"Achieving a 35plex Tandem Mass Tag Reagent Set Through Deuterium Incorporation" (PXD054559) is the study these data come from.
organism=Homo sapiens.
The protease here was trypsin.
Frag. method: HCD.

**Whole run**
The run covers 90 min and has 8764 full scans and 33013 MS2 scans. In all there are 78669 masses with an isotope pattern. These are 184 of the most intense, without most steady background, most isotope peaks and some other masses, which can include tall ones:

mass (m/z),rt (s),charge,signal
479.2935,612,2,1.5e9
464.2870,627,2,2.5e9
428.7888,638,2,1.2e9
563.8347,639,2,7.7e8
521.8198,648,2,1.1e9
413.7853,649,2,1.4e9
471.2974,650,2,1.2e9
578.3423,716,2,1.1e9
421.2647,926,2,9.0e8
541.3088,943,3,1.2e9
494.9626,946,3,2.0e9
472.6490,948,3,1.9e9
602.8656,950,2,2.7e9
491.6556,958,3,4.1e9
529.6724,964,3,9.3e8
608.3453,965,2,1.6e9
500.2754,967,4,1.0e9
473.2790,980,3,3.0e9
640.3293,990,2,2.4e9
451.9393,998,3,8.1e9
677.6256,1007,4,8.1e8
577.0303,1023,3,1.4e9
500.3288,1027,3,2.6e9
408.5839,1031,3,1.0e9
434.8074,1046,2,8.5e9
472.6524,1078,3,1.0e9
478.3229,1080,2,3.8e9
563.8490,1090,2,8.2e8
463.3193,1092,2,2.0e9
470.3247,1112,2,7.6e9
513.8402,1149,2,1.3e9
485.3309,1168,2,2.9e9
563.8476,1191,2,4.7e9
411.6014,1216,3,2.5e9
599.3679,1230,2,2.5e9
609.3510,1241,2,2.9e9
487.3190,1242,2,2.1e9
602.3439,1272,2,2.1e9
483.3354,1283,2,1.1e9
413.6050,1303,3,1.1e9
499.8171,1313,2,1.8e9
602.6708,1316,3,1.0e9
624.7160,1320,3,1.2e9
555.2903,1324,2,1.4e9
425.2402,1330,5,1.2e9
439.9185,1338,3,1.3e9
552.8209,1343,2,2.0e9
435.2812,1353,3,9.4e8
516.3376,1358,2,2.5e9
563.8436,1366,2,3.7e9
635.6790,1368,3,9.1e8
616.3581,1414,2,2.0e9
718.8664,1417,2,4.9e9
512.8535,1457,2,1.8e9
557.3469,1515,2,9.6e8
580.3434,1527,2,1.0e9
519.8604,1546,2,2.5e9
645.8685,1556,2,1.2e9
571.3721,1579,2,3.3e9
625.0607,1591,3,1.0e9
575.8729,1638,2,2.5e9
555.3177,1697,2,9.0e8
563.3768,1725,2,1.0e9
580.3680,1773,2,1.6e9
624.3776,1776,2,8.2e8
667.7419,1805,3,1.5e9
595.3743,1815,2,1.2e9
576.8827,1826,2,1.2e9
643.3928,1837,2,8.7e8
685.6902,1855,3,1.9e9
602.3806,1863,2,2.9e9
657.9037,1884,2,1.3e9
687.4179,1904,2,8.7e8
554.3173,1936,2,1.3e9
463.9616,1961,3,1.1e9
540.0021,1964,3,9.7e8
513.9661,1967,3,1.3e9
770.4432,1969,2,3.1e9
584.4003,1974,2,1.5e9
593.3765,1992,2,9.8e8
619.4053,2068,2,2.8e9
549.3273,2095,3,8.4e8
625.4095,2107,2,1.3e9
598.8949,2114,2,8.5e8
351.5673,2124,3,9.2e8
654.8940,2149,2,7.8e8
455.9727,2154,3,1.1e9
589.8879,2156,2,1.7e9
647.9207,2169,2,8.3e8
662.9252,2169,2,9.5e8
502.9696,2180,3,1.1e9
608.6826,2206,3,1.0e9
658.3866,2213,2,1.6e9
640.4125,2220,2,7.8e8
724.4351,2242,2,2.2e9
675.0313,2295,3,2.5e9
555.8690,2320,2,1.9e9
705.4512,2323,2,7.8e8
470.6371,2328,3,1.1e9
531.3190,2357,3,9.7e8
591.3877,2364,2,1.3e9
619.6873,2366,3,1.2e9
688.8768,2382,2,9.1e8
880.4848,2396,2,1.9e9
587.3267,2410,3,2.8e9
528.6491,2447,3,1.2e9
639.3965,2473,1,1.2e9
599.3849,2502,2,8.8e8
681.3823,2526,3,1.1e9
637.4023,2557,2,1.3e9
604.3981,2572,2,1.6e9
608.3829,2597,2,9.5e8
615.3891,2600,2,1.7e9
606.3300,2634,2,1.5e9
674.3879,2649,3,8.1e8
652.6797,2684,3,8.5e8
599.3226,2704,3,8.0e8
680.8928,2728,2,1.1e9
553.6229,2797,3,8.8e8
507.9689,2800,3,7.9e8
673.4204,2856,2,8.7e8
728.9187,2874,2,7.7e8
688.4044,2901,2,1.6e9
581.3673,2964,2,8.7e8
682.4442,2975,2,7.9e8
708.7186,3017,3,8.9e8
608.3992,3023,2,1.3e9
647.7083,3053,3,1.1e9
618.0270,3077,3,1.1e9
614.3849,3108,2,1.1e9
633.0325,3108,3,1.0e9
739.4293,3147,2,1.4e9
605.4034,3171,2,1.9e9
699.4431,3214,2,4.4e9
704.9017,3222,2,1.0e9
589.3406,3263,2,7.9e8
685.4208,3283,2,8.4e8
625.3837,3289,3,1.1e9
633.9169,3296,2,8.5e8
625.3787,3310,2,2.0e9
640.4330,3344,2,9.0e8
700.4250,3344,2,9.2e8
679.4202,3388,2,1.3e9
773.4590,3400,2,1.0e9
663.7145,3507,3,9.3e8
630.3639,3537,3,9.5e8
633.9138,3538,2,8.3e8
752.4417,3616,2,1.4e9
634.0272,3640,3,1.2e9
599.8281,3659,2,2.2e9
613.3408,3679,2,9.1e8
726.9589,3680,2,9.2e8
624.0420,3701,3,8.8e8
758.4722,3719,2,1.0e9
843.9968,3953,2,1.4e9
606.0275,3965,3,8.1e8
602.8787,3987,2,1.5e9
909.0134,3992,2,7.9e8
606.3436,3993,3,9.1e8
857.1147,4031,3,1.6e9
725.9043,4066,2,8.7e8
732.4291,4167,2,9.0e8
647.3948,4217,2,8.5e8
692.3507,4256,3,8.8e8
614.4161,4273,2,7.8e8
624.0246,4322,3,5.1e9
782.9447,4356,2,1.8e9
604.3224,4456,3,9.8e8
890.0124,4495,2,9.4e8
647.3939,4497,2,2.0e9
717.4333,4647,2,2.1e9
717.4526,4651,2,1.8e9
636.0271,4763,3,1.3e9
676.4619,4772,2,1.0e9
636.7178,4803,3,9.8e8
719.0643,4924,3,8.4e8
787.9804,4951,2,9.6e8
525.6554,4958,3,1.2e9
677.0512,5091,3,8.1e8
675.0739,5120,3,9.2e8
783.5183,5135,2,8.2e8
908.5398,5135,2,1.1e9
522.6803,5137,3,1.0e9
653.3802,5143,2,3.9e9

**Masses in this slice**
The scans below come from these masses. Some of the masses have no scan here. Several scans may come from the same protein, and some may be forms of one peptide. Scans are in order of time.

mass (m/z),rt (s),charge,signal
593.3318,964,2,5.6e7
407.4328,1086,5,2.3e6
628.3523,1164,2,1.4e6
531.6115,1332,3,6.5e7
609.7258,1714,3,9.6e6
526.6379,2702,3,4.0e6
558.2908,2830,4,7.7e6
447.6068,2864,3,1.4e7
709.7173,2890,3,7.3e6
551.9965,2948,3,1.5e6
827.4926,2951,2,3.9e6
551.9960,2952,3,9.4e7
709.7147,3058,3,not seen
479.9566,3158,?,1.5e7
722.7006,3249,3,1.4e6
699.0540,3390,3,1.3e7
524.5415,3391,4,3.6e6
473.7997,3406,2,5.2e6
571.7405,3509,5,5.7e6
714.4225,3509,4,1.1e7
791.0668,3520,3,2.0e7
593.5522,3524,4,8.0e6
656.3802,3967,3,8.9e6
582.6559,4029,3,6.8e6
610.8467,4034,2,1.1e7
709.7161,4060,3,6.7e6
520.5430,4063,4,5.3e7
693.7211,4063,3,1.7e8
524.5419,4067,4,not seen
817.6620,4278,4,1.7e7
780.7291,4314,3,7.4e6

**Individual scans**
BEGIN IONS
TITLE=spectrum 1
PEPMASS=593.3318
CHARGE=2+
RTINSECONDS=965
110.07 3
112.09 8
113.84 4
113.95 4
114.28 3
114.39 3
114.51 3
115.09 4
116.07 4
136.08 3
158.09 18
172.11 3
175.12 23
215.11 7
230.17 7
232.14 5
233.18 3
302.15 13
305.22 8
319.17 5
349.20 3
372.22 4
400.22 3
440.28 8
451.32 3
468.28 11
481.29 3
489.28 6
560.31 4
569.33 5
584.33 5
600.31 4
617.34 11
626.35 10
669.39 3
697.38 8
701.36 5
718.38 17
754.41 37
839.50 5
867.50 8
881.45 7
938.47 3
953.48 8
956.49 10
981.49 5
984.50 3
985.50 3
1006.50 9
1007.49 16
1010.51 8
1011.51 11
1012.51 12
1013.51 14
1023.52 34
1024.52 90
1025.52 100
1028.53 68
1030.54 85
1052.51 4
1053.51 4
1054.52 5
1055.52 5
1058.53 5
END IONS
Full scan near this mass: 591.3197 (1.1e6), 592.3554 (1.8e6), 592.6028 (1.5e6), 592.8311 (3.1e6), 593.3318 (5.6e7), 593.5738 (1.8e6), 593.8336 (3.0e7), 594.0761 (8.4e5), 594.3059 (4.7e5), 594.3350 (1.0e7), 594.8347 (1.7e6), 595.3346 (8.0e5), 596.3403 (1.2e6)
Candidates:
* [TMTpro]-YTGAGLSGR 99%
From: Cleavage stimulation factor subunit 1 (CSTF1, Q05048)
Explained peaks: {"imm. R-NH3": 112.09, "imm. Y": 136.08, "y1-NH3+": 158.09, "y1+": 175.12, "y2-NH3+": 215.11, "y2+": 232.14, "y3-NH3+": 302.15, "intact tag": 305.22, "y3+": 319.17, "a1+": 440.28, "b1+": 468.28, "y5+": 489.28, "y6+": 560.31, "b2+": 569.33, "parent-H2O++": 584.33, "y7-NH3+": 600.31, "y7+": 617.34, "b3+": 626.35, "a4+": 669.39, "b4+": 697.38, "y8-NH3+": 701.36, "y8+": 718.38, "b5+": 754.41, "a6+": 839.50, "b6+": 867.50}

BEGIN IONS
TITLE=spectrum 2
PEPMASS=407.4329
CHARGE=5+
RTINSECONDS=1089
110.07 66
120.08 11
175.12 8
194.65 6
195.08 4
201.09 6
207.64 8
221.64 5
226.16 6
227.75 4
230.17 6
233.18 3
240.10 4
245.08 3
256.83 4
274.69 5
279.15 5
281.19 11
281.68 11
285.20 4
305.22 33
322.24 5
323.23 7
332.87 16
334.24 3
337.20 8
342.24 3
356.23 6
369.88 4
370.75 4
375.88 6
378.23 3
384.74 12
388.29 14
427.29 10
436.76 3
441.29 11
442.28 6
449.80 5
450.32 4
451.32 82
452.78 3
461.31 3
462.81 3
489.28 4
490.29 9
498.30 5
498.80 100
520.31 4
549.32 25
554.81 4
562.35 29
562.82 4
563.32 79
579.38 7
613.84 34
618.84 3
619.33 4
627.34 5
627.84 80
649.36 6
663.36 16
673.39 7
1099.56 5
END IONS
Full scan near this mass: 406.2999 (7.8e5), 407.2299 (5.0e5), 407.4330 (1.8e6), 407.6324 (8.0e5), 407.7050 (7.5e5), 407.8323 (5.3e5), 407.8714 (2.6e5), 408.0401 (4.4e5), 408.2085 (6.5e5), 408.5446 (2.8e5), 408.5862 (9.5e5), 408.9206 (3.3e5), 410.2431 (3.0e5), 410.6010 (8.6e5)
Candidates:
* [TMTpro]-RLHGLDEEAEQK[TMTpro] 99%
From: DNA replication licensing factor MCM4 (MCM4, P33991)
Explained peaks: {"imm. H": 110.07, "internal EA": 201.09, "y1++": 226.16, "internal DE": 245.08, "b4+++": 256.83, "y2-NH3++": 281.68, "intact tag": 305.22, "b6+++": 332.87, "b3++": 356.23, "b7+++": 375.88, "b4++": 384.74, "b5++": 441.29, "y1+": 451.32, "b6-NH3++": 490.29, "b6++": 498.80, "b7-NH3++": 554.81, "y2-NH3+": 562.35, "b7++": 563.32, "y2+": 579.38, "b8-H2O++": 618.84, "b8-NH3++": 619.33, "b8++": 627.84, "b9++": 663.36}

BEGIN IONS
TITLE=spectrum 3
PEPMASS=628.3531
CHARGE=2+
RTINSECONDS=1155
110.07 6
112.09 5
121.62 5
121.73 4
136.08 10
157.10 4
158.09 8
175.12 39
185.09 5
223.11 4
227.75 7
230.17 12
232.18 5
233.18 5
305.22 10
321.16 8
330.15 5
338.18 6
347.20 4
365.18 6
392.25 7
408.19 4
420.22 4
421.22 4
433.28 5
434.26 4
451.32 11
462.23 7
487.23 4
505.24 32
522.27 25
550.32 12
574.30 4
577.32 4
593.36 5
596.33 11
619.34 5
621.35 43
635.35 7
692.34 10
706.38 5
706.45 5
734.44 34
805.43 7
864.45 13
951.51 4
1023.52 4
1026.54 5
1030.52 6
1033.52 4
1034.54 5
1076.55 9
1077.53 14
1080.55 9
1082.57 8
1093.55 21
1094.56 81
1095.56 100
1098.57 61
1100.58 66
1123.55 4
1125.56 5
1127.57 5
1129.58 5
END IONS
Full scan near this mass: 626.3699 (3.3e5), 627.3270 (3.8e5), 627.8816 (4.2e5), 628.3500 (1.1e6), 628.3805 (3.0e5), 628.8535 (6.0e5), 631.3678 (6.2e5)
Candidates:
* [TMTpro]-SGTALPSYR 99%
From: Nucleosome-remodeling factor subunit BPTF (BPTF, Q12830)
Explained peaks: {"imm. R-NH3": 112.09, "imm. Y": 136.08, "y1-NH3+": 158.09, "y1+": 175.12, "intact tag": 305.22, "y2-NH3+": 321.16, "y2+": 338.18, "b1+": 392.25, "y3-NH3+": 408.19, "y4-NH3+": 505.24, "y4+": 522.27, "b3+": 550.32, "a4+": 593.36, "parent-H2O++": 619.34, "b4+": 621.35, "y5+": 635.35, "y6+": 706.38, "b5+": 734.44, "y8+": 864.45}

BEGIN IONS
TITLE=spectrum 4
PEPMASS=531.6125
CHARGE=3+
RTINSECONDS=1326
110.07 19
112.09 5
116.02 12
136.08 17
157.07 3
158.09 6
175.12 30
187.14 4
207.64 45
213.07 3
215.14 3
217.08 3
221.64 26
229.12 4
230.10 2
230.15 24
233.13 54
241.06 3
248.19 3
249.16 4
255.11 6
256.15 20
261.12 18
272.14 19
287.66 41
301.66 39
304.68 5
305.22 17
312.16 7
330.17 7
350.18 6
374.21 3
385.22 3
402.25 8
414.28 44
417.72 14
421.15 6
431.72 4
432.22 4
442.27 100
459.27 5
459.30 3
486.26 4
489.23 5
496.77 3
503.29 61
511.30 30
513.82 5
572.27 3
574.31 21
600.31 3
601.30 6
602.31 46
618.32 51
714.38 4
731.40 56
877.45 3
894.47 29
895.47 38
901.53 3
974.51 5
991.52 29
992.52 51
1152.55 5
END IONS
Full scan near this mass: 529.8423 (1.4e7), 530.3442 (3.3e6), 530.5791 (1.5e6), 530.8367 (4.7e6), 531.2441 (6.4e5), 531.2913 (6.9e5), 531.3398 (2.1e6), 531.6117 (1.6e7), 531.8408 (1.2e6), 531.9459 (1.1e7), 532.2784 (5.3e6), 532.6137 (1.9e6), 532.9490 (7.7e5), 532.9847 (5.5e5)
Candidates:
* [TMTpro]-HC[Carbamidomethyl]PYLDTINR 99%
From: Ubiquitin carboxyl-terminal hydrolase 39 (USP39, Q53GS9)
Explained peaks: {"imm. H": 110.07, "imm. R-NH3": 112.09, "imm. Y": 136.08, "y1-NH3+": 158.09, "y1+": 175.12, "internal TI-CO": 187.14, "internal TI": 215.14, "internal DT": 217.08, "b1++": 221.64, "internal LD": 229.12, "internal PY-CO": 233.13, "internal PY": 261.12, "y2-NH3+": 272.14, "b2++": 301.66, "intact tag": 305.22, "internal LDT-H2O": 312.16, "internal LDT": 330.17, "b3++": 350.18, "internal PYL": 374.21, "y3-NH3+": 385.22, "y3+": 402.25, "a1+": 414.28, "internal C[Carbamidomethyl]PY": 421.15, "b4++": 431.72, "b4++ iso1": 432.22, "b1+": 442.27, "y4-NH3+": 486.26, "internal PYLD": 489.23, "y4+": 503.29, "a2+": 574.31, "y5-H2O+": 600.31, "y5-NH3+": 601.30, "b2+": 602.31, "y5+": 618.32, "y6-NH3+": 714.38, "y6+": 731.40, "y7-NH3+": 877.45, "y7+": 894.47, "y8-NH3+": 974.51, "y8+": 991.52}

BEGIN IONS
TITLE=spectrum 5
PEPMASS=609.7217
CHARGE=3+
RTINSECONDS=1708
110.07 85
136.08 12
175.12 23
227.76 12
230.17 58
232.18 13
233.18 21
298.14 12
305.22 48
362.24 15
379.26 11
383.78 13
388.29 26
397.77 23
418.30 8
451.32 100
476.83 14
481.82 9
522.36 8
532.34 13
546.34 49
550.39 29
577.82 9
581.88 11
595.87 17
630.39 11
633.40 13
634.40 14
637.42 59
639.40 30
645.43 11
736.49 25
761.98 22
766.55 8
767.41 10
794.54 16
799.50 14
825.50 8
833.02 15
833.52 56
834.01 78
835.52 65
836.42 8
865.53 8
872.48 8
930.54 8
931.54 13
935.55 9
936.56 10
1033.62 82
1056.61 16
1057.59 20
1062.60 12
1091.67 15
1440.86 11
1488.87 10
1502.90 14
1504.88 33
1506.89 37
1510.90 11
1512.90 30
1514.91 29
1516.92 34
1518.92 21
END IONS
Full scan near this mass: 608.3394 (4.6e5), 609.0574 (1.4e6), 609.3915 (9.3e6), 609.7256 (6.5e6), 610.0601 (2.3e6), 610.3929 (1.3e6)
Candidates:
* [TMTpro]-GK[TMTpro]PAEVSVK[TMTpro] 99%
From: Rap guanine nucleotide exchange factor 1 (RAPGEF1, Q13905)
Explained peaks: {"internal PAE": 298.14, "intact tag": 305.22, "b1+": 362.24, "b2++": 397.77, "y1+": 451.32, "b4++": 481.82, "b5++": 546.34, "y2+": 550.39, "b6++": 595.87, "b7-H2O++": 630.39, "y3+": 637.42, "b7++": 639.40, "y4+": 736.49, "a2+": 766.55, "b2+": 794.54, "y5+": 865.53, "y7+": 1033.62, "b5+": 1091.67}

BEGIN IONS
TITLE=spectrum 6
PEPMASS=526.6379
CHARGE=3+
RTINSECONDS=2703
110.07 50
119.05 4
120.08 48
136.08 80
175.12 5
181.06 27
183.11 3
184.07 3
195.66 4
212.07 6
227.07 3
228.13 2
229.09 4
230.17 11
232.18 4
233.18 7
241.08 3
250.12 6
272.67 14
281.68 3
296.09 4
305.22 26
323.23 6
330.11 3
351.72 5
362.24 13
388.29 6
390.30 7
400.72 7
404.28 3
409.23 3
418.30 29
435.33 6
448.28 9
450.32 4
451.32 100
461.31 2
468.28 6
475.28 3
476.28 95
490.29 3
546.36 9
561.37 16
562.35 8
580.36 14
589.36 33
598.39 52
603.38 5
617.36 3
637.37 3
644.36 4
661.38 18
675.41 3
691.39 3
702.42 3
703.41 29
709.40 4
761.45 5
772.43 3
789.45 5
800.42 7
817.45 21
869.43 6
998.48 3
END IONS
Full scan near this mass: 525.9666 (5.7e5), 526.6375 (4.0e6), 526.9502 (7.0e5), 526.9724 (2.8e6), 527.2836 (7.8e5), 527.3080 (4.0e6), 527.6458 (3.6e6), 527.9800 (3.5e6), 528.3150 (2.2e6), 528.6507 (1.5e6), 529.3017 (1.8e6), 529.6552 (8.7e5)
Candidates:
* [TMTpro]-GNINNYFK[TMTpro] 99%
From: Nucleosome-remodeling factor subunit BPTF (BPTF, Q12830)
Explained peaks: {"imm. F": 120.08, "imm. Y": 136.08, "internal NI": 228.13, "internal NN": 229.09, "intact tag": 305.22, "b1+": 362.24, "a2+": 448.28, "y1+": 451.32, "b2+": 476.28, "a3+": 561.37, "b3+": 589.36, "y2+": 598.39, "a4+": 675.41, "b4+": 703.41, "y3+": 761.45, "parent++": 789.45, "b5-NH3+": 800.42, "b5+": 817.45}

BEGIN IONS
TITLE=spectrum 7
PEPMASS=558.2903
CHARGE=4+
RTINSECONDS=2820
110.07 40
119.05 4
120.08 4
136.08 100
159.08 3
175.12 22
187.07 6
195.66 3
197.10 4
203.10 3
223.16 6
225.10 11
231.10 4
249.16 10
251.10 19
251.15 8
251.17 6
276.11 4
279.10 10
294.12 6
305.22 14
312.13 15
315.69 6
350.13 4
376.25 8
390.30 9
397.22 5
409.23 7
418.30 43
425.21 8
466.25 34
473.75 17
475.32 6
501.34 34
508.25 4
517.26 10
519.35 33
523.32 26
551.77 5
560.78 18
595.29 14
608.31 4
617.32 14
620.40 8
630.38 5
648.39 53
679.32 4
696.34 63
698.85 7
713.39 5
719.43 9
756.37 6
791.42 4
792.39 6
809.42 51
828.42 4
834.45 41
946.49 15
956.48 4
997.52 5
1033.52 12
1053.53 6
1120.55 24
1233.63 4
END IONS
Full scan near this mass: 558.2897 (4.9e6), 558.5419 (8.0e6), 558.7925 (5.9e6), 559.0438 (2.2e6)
Candidates:
* [TMTpro]-LTEADYLSSHLTEGPHR 99%
From: Tudor-interacting repair regulator protein (NUDT16L1, Q9BRJ7)
Explained peaks: {"imm. H": 110.07, "imm. Y": 136.08, "internal AD-CO": 159.08, "y1+": 175.12, "internal AD": 187.07, "internal SH-CO": 197.10, "internal TE-CO": 203.10, "internal HL-CO": 223.16, "internal SH": 225.10, "internal TE": 231.10, "internal DY-CO": 251.10, "internal HL": 251.15, "internal DY": 279.10, "internal SSH-H2O": 294.12, "intact tag": 305.22, "internal SSH": 312.13, "internal ADY": 350.13, "a1+": 390.30, "y3+": 409.23, "b1+": 418.30, "internal LSSH": 425.21, "y4+": 466.25, "y8++": 473.75, "b2-H2O+": 501.34, "y9-H2O++": 508.25, "y9++": 517.26, "b2+": 519.35, "y10-H2O++": 551.77, "y10++": 560.78, "y5+": 595.29, "y11-H2O++": 608.31, "y11++": 617.32, "a3+": 620.40, "b3-H2O+": 630.38, "b3+": 648.39, "y6-NH3+": 679.32, "y6+": 696.34, "y12++": 698.85, "b4+": 719.43, "y13++": 756.37, "y7-H2O+": 791.42, "y7+": 809.42, "b5+": 834.45, "y8+": 946.49, "b6+": 997.52, "y9+": 1033.52, "y10+": 1120.55, "y11+": 1233.63}

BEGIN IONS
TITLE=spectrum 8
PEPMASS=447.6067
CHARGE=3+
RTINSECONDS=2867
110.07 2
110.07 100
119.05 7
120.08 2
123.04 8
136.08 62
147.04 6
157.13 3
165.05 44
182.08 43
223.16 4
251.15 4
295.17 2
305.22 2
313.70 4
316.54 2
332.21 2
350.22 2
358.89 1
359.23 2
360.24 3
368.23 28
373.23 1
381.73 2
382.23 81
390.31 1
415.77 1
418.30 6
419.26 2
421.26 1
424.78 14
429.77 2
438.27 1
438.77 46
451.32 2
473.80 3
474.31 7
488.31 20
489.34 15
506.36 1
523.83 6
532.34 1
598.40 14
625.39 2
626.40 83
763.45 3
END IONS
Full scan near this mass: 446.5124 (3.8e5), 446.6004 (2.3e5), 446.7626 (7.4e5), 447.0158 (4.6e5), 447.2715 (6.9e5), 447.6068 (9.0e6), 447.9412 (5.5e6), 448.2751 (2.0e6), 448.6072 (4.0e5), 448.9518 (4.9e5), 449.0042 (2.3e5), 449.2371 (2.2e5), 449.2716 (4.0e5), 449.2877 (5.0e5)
Candidates:
* [TMTpro]-LAHHLVALY 99%
From: DNA replication licensing factor MCM4 (MCM4, P33991)
Explained peaks: {"imm. H": 110.07, "imm. Y": 136.08, "y1+": 182.08, "internal HL-CO": 223.16, "internal HL": 251.15, "y2+": 295.17, "intact tag": 305.22, "b3++": 313.70, "internal HLV": 350.22, "b4-H2O++": 373.23, "b4++": 382.23, "a1+": 390.31, "b1+": 418.30, "internal HLVA": 421.26, "b5-H2O++": 429.77, "b5++": 438.77, "b6++": 488.31, "b2+": 489.34, "b7++": 523.83, "a3+": 598.40, "b3+": 626.40, "b4+": 763.45}

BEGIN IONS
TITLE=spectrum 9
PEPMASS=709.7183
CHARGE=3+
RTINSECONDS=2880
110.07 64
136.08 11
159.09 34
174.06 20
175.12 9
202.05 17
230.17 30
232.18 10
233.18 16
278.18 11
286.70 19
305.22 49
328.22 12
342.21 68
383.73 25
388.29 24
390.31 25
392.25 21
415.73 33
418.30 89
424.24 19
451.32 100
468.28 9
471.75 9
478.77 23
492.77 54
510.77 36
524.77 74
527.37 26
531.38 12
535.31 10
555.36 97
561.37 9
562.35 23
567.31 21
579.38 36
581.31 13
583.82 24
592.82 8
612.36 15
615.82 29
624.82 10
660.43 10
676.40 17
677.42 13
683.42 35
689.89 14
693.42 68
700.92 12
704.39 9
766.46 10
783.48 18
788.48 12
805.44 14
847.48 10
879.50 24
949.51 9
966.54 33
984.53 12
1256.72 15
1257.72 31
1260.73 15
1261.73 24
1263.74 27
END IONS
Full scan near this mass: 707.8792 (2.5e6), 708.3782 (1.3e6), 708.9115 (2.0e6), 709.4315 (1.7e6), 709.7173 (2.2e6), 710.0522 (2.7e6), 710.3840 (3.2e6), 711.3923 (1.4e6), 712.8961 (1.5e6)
Candidates:
* [TMTpro]-LHQM[Oxidation]W[Dioxidation]LSWNQK[TMTpro] 90%
From: Perilipin-3 (PLIN3, O60664)
Explained peaks: {"imm. H": 110.07, "imm. W": 159.09, "b2++": 278.18, "intact tag": 305.22, "b3++": 342.21, "a1+": 390.31, "b4++": 415.73, "b1+": 418.30, "y1+": 451.32, "b5++": 524.77, "a2+": 527.37, "b2+": 555.36, "y2-H2O+": 561.37, "y2-NH3+": 562.35, "y2+": 579.38, "b6++": 581.31, "b7-H2O++": 615.82, "b7++": 624.82, "y3-NH3+": 676.40, "b3+": 683.42, "y3+": 693.42, "b4-CH4SO+": 766.46, "y4+": 879.50, "y5-NH3+": 949.51, "y5+": 966.54, "b5-CH4SO+": 984.53}

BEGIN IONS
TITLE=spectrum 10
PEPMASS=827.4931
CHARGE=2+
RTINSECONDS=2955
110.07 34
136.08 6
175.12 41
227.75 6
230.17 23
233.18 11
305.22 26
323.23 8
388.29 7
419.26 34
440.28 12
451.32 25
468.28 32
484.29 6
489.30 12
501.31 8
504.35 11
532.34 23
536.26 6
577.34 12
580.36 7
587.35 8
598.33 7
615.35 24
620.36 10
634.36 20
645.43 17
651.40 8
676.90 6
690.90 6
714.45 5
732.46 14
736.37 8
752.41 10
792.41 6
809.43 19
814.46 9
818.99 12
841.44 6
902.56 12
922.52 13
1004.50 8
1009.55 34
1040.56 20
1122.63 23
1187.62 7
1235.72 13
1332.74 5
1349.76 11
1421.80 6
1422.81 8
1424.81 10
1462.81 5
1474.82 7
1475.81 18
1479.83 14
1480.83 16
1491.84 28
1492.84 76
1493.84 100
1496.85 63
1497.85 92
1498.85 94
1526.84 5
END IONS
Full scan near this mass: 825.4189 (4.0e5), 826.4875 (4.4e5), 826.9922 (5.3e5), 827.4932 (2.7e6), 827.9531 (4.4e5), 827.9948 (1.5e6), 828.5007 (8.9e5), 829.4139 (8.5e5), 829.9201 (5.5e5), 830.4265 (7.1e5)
Candidates:
* [TMTpro]-NLLSLGHNNIVR 99%
From: Cleavage stimulation factor subunit 1 (CSTF1, Q05048)
Explained peaks: {"imm. H": 110.07, "y1+": 175.12, "intact tag": 305.22, "b1+": 419.26, "y4-NH3+": 484.29, "y4+": 501.31, "a2+": 504.35, "b2+": 532.34, "b8++": 577.34, "y5-NH3+": 598.33, "y5+": 615.35, "b9++": 634.36, "b3+": 645.43, "b10++": 690.90, "b4-H2O+": 714.45, "b4+": 732.46, "y6+": 752.41, "y7-NH3+": 792.41, "y7+": 809.43, "b6+": 902.56, "y8+": 922.52, "y9+": 1009.55, "y10+": 1122.63, "y11+": 1235.72}

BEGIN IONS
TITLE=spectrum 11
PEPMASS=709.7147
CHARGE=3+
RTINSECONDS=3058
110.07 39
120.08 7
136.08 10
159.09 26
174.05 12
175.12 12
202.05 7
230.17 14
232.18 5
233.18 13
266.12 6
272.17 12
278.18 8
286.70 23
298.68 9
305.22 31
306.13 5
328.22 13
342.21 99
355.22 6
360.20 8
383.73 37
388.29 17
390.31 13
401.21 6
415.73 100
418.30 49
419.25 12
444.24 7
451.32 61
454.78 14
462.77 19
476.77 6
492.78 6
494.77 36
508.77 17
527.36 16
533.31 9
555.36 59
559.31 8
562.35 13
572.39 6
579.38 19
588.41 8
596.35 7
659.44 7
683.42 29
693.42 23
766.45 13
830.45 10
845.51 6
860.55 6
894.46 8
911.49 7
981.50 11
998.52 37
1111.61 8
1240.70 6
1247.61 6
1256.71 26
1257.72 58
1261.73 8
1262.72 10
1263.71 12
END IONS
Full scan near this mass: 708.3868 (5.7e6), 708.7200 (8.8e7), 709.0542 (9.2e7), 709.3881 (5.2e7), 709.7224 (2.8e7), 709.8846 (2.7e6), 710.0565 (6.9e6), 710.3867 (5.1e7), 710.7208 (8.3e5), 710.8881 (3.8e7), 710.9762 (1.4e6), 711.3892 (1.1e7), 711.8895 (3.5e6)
Same precursor as scan 9, but 3 min later. A modification may sit on another residue here, which would move the fragments between the two sites. The peaks in common include scan 9's b2+, b2++, b3+, b3++, b4++, y1+, y2+ and y3+.
Candidates:
* [TMTpro]-LHQM[Oxidation]WLSW[Dioxidation]NQK[TMTpro] 90%
From: Perilipin-3 (PLIN3, O60664)
Explained peaks: {"imm. H": 110.07, "imm. W": 159.09, "internal HQ": 266.12, "b2++": 278.18, "intact tag": 305.22, "b3++": 342.21, "a1+": 390.31, "b4++": 415.73, "b1+": 418.30, "y1+": 451.32, "b5++": 508.77, "a2+": 527.36, "b2+": 555.36, "y2-NH3+": 562.35, "y2+": 579.38, "b3+": 683.42, "y3+": 693.42, "b4-CH4SO+": 766.45, "b4+": 830.45, "y4-NH3+": 894.46, "y4+": 911.49, "y5-NH3+": 981.50, "y5+": 998.52, "y6+": 1111.61}

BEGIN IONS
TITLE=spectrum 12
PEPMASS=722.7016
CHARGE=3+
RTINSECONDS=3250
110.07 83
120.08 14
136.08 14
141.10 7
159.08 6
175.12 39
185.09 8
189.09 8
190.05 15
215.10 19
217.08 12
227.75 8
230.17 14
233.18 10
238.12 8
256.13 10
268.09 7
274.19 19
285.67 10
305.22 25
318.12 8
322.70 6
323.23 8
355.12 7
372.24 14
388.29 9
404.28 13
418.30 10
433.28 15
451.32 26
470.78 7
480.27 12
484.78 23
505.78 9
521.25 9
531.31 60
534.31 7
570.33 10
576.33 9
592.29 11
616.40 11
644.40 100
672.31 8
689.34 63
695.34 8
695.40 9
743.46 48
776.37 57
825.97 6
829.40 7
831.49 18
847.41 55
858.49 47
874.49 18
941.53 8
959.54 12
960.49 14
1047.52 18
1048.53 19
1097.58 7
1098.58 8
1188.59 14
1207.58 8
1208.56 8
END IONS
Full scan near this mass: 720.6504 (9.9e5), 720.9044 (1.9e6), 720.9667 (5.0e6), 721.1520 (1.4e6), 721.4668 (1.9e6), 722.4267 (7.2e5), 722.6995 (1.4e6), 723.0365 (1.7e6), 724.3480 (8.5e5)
Candidates:
* [TMTpro]-PEIVDTC[Carbamidomethyl]SLASPASVC[Carbamidomethyl]R 99%
From: Leukotriene A-4 hydrolase (LTA4H, P09960)
Explained peaks: {"internal AS": 159.08, "y1+": 175.12, "internal SP": 185.09, "internal DT-CO": 189.09, "internal VD": 215.10, "internal DT": 217.08, "internal ASP-H2O": 238.12, "internal ASP": 256.13, "intact tag": 305.22, "y2-NH3+": 318.12, "y4+": 521.25, "b2+": 531.31, "y5+": 592.29, "a3+": 616.40, "b3+": 644.40, "y6-NH3+": 672.31, "y6+": 689.34, "b4+": 743.46, "y7+": 776.37, "y8-H2O+": 829.40, "y8+": 847.41, "b5+": 858.49, "b6-H2O+": 941.53, "b6+": 959.54, "y9+": 960.49, "y10+": 1047.52, "y10+ iso1": 1048.53, "b8-H2O+": 1188.59}

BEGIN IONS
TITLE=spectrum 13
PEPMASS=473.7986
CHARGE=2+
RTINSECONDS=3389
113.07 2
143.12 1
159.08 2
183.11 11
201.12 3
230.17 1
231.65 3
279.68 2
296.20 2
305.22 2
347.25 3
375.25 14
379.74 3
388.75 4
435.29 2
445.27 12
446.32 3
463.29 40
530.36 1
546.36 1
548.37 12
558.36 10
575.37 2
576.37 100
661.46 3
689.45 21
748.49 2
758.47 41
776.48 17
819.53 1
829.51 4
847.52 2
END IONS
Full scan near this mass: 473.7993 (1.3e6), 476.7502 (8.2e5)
Candidates: no reliable match

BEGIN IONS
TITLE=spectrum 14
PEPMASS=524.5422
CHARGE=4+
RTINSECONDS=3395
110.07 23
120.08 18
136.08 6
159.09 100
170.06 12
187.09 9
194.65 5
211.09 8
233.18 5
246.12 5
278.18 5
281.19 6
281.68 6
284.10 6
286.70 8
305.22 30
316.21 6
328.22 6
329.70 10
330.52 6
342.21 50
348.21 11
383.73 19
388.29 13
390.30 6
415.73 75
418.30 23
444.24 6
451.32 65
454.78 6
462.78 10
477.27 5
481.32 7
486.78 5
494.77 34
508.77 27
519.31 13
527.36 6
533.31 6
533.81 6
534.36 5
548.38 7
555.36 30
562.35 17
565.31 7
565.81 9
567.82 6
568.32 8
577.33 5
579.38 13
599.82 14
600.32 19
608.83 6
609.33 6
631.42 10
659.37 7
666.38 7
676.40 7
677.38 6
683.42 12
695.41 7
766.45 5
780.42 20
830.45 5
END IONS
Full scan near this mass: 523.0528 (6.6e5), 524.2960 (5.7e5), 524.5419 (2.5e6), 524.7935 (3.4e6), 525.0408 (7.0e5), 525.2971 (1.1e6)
Compared with scan 11, this peptide measures about 31.98 Da lighter. The peaks in common include that scan's b2++, b3+, b3++, b4+, b4++, b5++, y1+ and y2+.
Candidates:
* [TMTpro]-LHQM[Oxidation]WLSWNQK[TMTpro] 99%
From: Perilipin-3 (PLIN3, O60664)
Explained peaks: {"imm. H": 110.07, "imm. W": 159.09, "b2++": 278.18, "y2-NH3++": 281.68, "intact tag": 305.22, "b3++": 342.21, "a1+": 390.30, "b4++": 415.73, "b1+": 418.30, "y1+": 451.32, "b5++": 508.77, "a2+": 527.36, "b2+": 555.36, "y2-NH3+": 562.35, "b6++": 565.31, "b6++ iso1": 565.81, "y2+": 579.38, "b7-H2O++": 599.82, "b7-H2O++ iso1": 600.32, "b7++": 608.83, "b7++ iso1": 609.33, "y3-NH3+": 676.40, "b3+": 683.42, "b4-CH4SO+": 766.45, "b4+": 830.45}

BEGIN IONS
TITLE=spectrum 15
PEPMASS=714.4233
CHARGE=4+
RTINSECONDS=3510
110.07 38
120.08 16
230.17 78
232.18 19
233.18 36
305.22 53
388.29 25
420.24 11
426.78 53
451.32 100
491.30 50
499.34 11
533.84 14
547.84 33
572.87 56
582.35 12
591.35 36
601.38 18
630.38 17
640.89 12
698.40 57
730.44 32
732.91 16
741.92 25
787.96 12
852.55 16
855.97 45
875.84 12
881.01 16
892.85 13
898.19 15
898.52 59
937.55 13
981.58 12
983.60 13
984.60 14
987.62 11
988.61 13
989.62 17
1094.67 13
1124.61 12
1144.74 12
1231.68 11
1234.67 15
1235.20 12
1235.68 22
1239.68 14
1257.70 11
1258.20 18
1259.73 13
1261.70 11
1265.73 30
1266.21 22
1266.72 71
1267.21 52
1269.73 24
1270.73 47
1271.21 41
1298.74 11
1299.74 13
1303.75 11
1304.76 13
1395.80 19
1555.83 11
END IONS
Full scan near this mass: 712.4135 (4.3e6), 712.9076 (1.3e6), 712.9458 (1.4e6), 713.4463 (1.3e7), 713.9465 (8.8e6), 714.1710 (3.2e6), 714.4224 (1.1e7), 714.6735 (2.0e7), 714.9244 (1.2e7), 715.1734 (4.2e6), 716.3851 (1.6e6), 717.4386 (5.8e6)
Candidates:
* [TMTpro]-K[TMTpro]DEISVDSLDFNK[TMTpro]K[TMTpro] 99%
From: Serine/threonine-protein phosphatase 2A 55 kDa regulatory subunit B alpha isoform (PPP2R2A, P63151) (or a close relative)
Explained peaks: {"imm. F": 120.08, "intact tag": 305.22, "b2++": 426.78, "y1+": 451.32, "b3++": 491.30, "y3++": 499.34, "b4++": 547.84, "y4++": 572.87, "b5-H2O++": 582.35, "b5++": 591.35, "y5++": 630.38, "b6++": 640.89, "b7++": 698.40, "y7++": 730.44, "b8-H2O++": 732.91, "b8++": 741.92, "y8++": 787.96, "b2+": 852.55, "b10++": 855.97, "y10++": 881.01, "y11++": 937.55, "b3+": 981.58, "b4+": 1094.67, "y4+": 1144.74, "b7+": 1395.80}

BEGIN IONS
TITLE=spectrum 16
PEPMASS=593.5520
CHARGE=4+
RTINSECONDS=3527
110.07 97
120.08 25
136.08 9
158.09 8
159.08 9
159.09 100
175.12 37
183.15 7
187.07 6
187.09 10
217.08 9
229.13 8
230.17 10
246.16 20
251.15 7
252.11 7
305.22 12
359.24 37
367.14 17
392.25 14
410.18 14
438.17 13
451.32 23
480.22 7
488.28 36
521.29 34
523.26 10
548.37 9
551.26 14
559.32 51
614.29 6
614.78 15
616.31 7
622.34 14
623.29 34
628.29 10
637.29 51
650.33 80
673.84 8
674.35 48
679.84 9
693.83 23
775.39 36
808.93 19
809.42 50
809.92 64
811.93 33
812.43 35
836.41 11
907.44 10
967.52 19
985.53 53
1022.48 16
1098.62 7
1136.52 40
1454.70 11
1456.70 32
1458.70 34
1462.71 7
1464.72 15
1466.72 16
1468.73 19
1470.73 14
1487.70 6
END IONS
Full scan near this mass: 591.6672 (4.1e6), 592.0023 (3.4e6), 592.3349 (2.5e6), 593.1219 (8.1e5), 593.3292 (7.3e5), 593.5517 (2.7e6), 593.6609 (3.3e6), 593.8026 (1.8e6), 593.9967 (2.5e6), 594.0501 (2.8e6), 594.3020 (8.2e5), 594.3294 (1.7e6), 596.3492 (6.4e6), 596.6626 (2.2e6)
Candidates:
* [TMTpro]-SEEWADNHLPLTDAELAR 99%
From: Perilipin-3 (PLIN3, O60664)
Explained peaks: {"imm. H": 110.07, "y1-NH3+": 158.09, "internal AD-CO": 159.08, "imm. W": 159.09, "y1+": 175.12, "internal AD": 187.07, "internal TD": 217.08, "y2-NH3+": 229.13, "y2+": 246.16, "internal HL": 251.15, "internal NH": 252.11, "intact tag": 305.22, "y3+": 359.24, "internal DNH": 367.14, "b1+": 392.25, "internal ADNH": 438.17, "internal DNHL": 480.22, "y4+": 488.28, "b2+": 521.29, "y5+": 559.32, "a3+": 622.34, "b8-H2O++": 628.29, "b8++": 637.29, "b3+": 650.33, "y6+": 674.35, "b9++": 693.83, "y7+": 775.39, "b4+": 836.41, "b5+": 907.44, "y9-H2O+": 967.52, "y9+": 985.53, "b6+": 1022.48, "y10+": 1098.62, "b7+": 1136.52}

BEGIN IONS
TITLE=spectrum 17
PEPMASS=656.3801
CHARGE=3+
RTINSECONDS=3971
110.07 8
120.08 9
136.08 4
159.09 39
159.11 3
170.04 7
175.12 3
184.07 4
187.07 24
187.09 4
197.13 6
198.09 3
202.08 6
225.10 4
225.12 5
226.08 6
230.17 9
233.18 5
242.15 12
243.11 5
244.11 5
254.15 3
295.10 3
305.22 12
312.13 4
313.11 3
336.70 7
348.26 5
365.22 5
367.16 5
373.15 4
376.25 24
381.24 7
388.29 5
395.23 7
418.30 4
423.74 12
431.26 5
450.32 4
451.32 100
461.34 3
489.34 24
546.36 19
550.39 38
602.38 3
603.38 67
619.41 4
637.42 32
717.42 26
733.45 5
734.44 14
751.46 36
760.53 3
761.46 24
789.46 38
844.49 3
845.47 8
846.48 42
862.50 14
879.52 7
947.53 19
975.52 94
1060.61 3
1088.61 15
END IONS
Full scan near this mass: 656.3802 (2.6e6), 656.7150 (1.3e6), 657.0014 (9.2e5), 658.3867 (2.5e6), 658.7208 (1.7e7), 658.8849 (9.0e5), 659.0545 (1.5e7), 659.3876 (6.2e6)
Candidates:
* [TMTpro]-ALGGWGELQNSVK[TMTpro] 99%
From: Leukotriene A-4 hydrolase (LTA4H, P09960)
Explained peaks: {"imm. W": 159.09, "internal NS-H2O": 184.07, "internal GE": 187.07, "internal NS": 202.08, "internal LQ": 242.15, "internal QN": 243.11, "internal GW": 244.11, "intact tag": 305.22, "a1+": 348.26, "internal WGE": 373.15, "b1+": 376.25, "y5-H2O++": 431.26, "y1+": 451.32, "a2+": 461.34, "b2+": 489.34, "b3+": 546.36, "y2+": 550.39, "b4+": 603.38, "y3-H2O+": 619.41, "y3+": 637.42, "y4-H2O+": 733.45, "y4-NH3+": 734.44, "y4+": 751.46, "a5+": 761.46, "b5+": 789.46, "b6+": 846.48, "y5-NH3+": 862.50, "y5+": 879.52, "a7+": 947.53, "b7+": 975.52, "a8+": 1060.61, "b8+": 1088.61}

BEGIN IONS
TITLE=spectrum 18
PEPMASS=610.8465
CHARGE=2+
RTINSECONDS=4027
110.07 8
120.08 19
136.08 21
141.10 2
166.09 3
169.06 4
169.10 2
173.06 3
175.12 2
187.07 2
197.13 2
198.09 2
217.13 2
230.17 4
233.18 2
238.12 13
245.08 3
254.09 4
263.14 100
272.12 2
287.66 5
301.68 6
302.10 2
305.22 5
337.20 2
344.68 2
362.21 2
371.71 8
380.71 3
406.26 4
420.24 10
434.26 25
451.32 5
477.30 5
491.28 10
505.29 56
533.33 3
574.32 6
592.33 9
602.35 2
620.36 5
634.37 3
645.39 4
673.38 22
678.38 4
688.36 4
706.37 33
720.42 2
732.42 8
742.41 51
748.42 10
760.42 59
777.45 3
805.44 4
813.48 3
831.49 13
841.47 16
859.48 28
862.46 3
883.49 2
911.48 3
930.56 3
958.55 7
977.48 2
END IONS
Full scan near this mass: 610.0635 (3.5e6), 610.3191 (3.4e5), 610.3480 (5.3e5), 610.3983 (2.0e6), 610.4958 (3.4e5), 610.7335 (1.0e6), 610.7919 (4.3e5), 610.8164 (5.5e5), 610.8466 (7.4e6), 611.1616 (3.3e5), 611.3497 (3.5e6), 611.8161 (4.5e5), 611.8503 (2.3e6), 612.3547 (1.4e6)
Candidates:
* [TMTpro]-EAPASVVPF 99%
From: Ubiquitin carboxyl-terminal hydrolase 39 (USP39, Q53GS9)
Explained peaks: {"imm. F": 120.08, "internal AP-CO": 141.10, "y1+": 166.09, "internal AP": 169.10, "internal VP": 197.13, "y2+": 263.14, "intact tag": 305.22, "y3+": 362.21, "a1+": 406.26, "b1+": 434.26, "a2+": 477.30, "b2+": 505.29, "b3+": 602.35, "a4+": 645.39, "b4+": 673.38, "a5+": 732.42, "b5-H2O+": 742.41, "b5+": 760.42, "a6+": 831.49, "b6-H2O+": 841.47, "b6+": 859.48, "a7+": 930.56, "b7+": 958.55}

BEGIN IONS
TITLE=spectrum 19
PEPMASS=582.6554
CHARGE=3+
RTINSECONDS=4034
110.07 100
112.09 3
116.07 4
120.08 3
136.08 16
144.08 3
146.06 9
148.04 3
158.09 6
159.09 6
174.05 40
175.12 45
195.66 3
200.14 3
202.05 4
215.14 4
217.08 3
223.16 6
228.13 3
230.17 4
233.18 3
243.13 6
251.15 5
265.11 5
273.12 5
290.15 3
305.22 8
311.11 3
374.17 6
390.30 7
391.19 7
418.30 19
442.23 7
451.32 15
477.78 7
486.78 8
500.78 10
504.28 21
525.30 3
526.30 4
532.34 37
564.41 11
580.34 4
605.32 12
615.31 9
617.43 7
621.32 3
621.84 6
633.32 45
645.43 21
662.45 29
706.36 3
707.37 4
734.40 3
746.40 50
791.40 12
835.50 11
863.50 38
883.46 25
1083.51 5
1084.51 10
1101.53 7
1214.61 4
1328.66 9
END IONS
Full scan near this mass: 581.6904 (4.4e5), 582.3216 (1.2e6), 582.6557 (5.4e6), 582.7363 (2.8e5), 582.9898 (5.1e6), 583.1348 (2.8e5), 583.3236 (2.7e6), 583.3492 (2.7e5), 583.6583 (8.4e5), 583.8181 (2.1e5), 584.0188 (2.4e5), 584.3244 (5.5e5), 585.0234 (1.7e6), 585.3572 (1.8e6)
Candidates:
* [TMTpro]-INLW[Dioxidation]HLEITDR 90%
From: Serine/threonine-protein phosphatase 2A 55 kDa regulatory subunit B alpha isoform (PPP2R2A, P63151) (or a close relative)
Explained peaks: {"imm. H": 110.07, "imm. R-NH3": 112.09, "y1-NH3+": 158.09, "imm. W": 159.09, "y1+": 175.12, "internal NL-CO": 200.14, "internal IT": 215.14, "internal TD": 217.08, "internal HL-CO": 223.16, "internal NL": 228.13, "internal LE": 243.13, "internal HL": 251.15, "y2-NH3+": 273.12, "y2+": 290.15, "intact tag": 305.22, "y3-NH3+": 374.17, "a1+": 390.30, "y3+": 391.19, "b1+": 418.30, "y7++": 442.23, "b5++": 500.78, "y4+": 504.28, "b2+": 532.34, "y5-H2O+": 615.31, "a3+": 617.43, "b7++": 621.84, "y5+": 633.32, "b3+": 645.43, "y6+": 746.40, "a4+": 835.50, "b4+": 863.50, "y7+": 883.46, "y8-H2O+": 1083.51, "y8-NH3+": 1084.51, "y8+": 1101.53, "y9+": 1214.61, "y10+": 1328.66}

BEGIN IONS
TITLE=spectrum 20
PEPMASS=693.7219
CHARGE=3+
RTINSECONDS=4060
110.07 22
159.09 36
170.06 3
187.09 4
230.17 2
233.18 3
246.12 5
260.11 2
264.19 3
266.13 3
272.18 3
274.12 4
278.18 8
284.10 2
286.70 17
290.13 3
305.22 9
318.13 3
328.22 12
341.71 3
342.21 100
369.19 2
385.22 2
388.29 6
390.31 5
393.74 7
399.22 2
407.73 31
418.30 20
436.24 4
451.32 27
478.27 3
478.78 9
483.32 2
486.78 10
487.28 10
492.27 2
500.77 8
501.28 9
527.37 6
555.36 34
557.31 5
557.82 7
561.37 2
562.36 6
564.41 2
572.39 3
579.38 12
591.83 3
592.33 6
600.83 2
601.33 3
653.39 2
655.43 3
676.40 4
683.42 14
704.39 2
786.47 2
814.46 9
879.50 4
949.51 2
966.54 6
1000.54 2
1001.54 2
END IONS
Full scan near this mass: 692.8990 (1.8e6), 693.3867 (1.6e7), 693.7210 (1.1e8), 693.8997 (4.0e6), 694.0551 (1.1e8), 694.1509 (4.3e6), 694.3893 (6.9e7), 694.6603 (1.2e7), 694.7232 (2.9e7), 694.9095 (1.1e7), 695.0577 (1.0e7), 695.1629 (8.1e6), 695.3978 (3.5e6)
Against scan 14, the neutral mass is about 16.00 Da lighter. Recurring here: scan 14's b1+, b2+, b2++, b3+, b3++, y1+ and y2+. Shifted by that mass, divided by the ion's charge: that scan's b4+ to 814.46, b4++ to 407.73, b5++ to 500.77, b6++ to 557.31, b7++ to 600.83.
Candidates:
* [TMTpro]-LHQMWLSWNQK[TMTpro] 99%
From: Perilipin-3 (PLIN3, O60664)
Explained peaks: {"imm. H": 110.07, "imm. W": 159.09, "internal SW-CO": 246.12, "internal QM": 260.11, "internal HQ": 266.13, "internal SW": 274.12, "b2++": 278.18, "internal MW-CO": 290.13, "intact tag": 305.22, "internal MW": 318.13, "b3++": 342.21, "a1+": 390.31, "b4-NH3++": 399.22, "b4++": 407.73, "b1+": 418.30, "y1+": 451.32, "b5-NH3++": 492.27, "b5++": 500.77, "b5++ iso1": 501.28, "a2+": 527.37, "b2+": 555.36, "b6++": 557.31, "y2-H2O+": 561.37, "y2-NH3+": 562.36, "y2+": 579.38, "b7-H2O++": 591.83, "b7++": 600.83, "a3+": 655.43, "y3-NH3+": 676.40, "b3+": 683.42, "a4+": 786.47, "b4+": 814.46, "y4+": 879.50, "y5-NH3+": 949.51, "y5+": 966.54, "b5+": 1000.54, "b5+ iso1": 1001.54}

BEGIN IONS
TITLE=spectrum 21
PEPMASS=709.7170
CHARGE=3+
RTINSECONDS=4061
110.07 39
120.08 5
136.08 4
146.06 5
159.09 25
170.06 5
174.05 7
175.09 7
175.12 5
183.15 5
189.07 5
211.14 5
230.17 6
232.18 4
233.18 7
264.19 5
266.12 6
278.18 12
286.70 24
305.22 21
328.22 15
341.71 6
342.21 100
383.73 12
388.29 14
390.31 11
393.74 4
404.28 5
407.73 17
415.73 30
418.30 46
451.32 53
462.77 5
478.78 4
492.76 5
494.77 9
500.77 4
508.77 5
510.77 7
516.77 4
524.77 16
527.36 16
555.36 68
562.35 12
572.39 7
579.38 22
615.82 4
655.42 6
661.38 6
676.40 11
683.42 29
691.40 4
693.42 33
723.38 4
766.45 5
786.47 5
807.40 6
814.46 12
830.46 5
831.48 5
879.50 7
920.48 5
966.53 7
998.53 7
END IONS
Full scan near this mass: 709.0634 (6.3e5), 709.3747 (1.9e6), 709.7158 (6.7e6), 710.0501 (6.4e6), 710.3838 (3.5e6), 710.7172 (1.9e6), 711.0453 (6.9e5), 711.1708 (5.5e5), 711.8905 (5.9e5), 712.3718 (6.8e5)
Candidates: none found

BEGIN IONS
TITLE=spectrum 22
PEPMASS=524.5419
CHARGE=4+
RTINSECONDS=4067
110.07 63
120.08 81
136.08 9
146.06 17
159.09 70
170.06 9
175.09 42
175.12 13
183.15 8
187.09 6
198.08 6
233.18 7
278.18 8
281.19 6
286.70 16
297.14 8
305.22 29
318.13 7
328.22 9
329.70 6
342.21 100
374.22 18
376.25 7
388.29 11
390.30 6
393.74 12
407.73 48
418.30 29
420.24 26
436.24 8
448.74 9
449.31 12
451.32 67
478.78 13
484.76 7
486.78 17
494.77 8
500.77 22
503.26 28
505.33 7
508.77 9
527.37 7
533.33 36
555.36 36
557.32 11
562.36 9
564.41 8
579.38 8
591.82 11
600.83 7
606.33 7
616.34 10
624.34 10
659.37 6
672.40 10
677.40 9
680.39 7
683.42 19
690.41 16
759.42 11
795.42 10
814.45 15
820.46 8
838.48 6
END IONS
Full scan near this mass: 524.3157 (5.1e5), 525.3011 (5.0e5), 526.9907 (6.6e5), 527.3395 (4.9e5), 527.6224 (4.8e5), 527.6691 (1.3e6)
The same precursor as scan 14, but 11 min later. A modification may sit on another residue here, which would move the fragments between the two sites. Shared peaks include scan 14's b1+, b2+, b2++, b3+, b3++, y1+ and y2+.
Candidates:
* [TMTpro]-LHQMWLSW[Oxidation]NQK[TMTpro] 95%
From: Perilipin-3 (PLIN3, O60664)
Explained peaks: {"imm. H": 110.07, "imm. W": 159.09, "b2++": 278.18, "intact tag": 305.22, "internal MW": 318.13, "b3++": 342.21, "a1+": 390.30, "b4++": 407.73, "b1+": 418.30, "y1+": 451.32, "b5++": 500.77, "a2+": 527.37, "b2+": 555.36, "b6++": 557.32, "y2-NH3+": 562.36, "y2+": 579.38, "b7-H2O++": 591.82, "b7++": 600.83, "b3+": 683.42, "b4+": 814.45}

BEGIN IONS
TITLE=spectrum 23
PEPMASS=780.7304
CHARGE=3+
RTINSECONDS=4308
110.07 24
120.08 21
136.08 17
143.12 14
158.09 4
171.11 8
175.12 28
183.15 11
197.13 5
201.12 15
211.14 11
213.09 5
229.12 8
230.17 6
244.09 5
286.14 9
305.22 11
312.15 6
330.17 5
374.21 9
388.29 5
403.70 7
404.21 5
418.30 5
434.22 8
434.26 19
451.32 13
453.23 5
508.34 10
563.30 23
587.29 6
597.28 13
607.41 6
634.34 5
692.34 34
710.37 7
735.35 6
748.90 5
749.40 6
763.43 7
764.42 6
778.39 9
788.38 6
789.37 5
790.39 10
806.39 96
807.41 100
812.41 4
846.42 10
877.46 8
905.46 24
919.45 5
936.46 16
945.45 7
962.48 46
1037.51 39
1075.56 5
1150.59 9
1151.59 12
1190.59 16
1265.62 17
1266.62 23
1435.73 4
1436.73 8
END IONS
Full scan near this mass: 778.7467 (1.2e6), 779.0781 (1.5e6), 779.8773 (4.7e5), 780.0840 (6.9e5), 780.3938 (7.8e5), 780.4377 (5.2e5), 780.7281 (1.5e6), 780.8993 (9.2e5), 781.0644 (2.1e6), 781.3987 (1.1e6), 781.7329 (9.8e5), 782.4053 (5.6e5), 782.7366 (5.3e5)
Candidates:
* [TMTpro]-EEENVGIDITEPLYMQR 99%
From: DNA replication licensing factor MCM4 (MCM4, P33991)
Explained peaks: {"imm. Y": 136.08, "internal GI-CO": 143.12, "y1-NH3+": 158.09, "internal GI": 171.11, "y1+": 175.12, "internal PL-CO": 183.15, "internal ID-CO": 201.12, "internal PL": 211.14, "internal ID": 229.12, "internal EN": 244.09, "intact tag": 305.22, "internal DIT-H2O": 312.15, "internal DIT": 330.17, "internal PLY": 374.21, "y6++": 404.21, "y3+": 434.22, "b1+": 434.26, "b2+": 563.30, "y4+": 597.28, "b3+": 692.34, "y5+": 710.37, "a4+": 778.39, "b4-H2O+": 788.38, "y6-NH3+": 790.39, "b4+": 806.39, "y6+": 807.41, "a5+": 877.46, "b5+": 905.46, "y7+": 936.46, "b6-NH3+": 945.45, "b6+": 962.48, "y8+": 1037.51, "b7+": 1075.56, "y9+": 1150.59, "y9+ iso1": 1151.59, "b8+": 1190.59, "y10+": 1265.62, "y10+ iso1": 1266.62, "y12+": 1435.73}

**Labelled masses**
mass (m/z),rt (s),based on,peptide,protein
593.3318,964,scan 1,[TMTpro]-YTGAGLSGR,CSTF1
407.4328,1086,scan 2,[TMTpro]-RLHGLDEEAEQK[TMTpro],MCM4
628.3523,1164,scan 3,[TMTpro]-SGTALPSYR,BPTF
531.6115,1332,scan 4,[TMTpro]-HC[Carbamidomethyl]PYLDTINR,USP39
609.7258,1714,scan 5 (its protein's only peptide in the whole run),[TMTpro]-GK[TMTpro]PAEVSVK[TMTpro],RAPGEF1 (rests on one peptide)
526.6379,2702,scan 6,[TMTpro]-GNINNYFK[TMTpro],BPTF
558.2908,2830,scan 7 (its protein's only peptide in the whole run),[TMTpro]-LTEADYLSSHLTEGPHR,NUDT16L1 (rests on one peptide)
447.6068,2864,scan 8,[TMTpro]-LAHHLVALY,MCM4
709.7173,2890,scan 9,[TMTpro]-LHQM[Oxidation]W[Dioxidation]LSWNQK[TMTpro],PLIN3
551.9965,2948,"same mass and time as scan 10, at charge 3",[TMTpro]-NLLSLGHNNIVR,CSTF1
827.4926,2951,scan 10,[TMTpro]-NLLSLGHNNIVR,CSTF1
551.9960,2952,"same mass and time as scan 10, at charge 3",[TMTpro]-NLLSLGHNNIVR,CSTF1
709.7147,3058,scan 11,[TMTpro]-LHQM[Oxidation]WLSW[Dioxidation]NQK[TMTpro],PLIN3
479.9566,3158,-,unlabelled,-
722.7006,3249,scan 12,[TMTpro]-PEIVDTC[Carbamidomethyl]SLASPASVC[Carbamidomethyl]R,LTA4H
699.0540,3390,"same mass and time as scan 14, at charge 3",[TMTpro]-LHQM[Oxidation]WLSWNQK[TMTpro],PLIN3
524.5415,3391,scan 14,[TMTpro]-LHQM[Oxidation]WLSWNQK[TMTpro],PLIN3
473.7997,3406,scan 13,unlabelled,-
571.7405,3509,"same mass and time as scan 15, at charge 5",[TMTpro]-K[TMTpro]DEISVDSLDFNK[TMTpro]K[TMTpro],PPP2R2A (or a close relative)
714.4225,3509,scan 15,[TMTpro]-K[TMTpro]DEISVDSLDFNK[TMTpro]K[TMTpro],PPP2R2A (or a close relative)
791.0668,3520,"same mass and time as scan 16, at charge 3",[TMTpro]-SEEWADNHLPLTDAELAR,PLIN3
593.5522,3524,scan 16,[TMTpro]-SEEWADNHLPLTDAELAR,PLIN3
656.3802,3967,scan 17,[TMTpro]-ALGGWGELQNSVK[TMTpro],LTA4H
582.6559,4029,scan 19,[TMTpro]-INLW[Dioxidation]HLEITDR,PPP2R2A (or a close relative)
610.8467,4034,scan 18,[TMTpro]-EAPASVVPF,USP39
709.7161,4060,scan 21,unlabelled,-
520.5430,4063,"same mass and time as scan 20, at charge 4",[TMTpro]-LHQMWLSWNQK[TMTpro],PLIN3
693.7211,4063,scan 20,[TMTpro]-LHQMWLSWNQK[TMTpro],PLIN3
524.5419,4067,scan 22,[TMTpro]-LHQMWLSW[Oxidation]NQK[TMTpro],PLIN3
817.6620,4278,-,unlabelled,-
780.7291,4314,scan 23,[TMTpro]-EEENVGIDITEPLYMQR,MCM4

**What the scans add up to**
- Scans 1 and 10: 2 peptides of Cleavage stimulation factor subunit 1 (CSTF1, Q05048). These scans cover residues 344-352 and 390-401 of its 431 residues.
- Scans 2, 8 and 23: 3 peptides of DNA replication licensing factor MCM4 (MCM4, P33991). These scans cover residues 180-196, 428-439 and 662-670 of its 863 residues.
- Scans 3 and 6: 2 peptides of Nucleosome-remodeling factor subunit BPTF (BPTF, Q12830). These scans cover residues 834-841 and 1827-1835 of its 3046 residues.
- Scans 4 and 18: 2 peptides of Ubiquitin carboxyl-terminal hydrolase 39 (USP39, Q53GS9). These scans cover residues 61-69 and 104-113 of its 565 residues.
- Scans 9, 11, 14, 16, 20 and 22: 2 peptides of Perilipin-3 (PLIN3, O60664). These scans cover residues 196-213 and 297-307 of its 434 residues.
- Scans 12 and 17: 2 peptides of Leukotriene A-4 hydrolase (LTA4H, P09960). These scans cover residues 2-18 and 343-355 of its 611 residues.
- Scans 15 and 19: 2 peptides of Serine/threonine-protein phosphatase 2A 55 kDa regulatory subunit B alpha isoform (PPP2R2A, P63151). These scans cover residues 200-210 and 405-418 of its 447 residues. Each could also come from a close relative.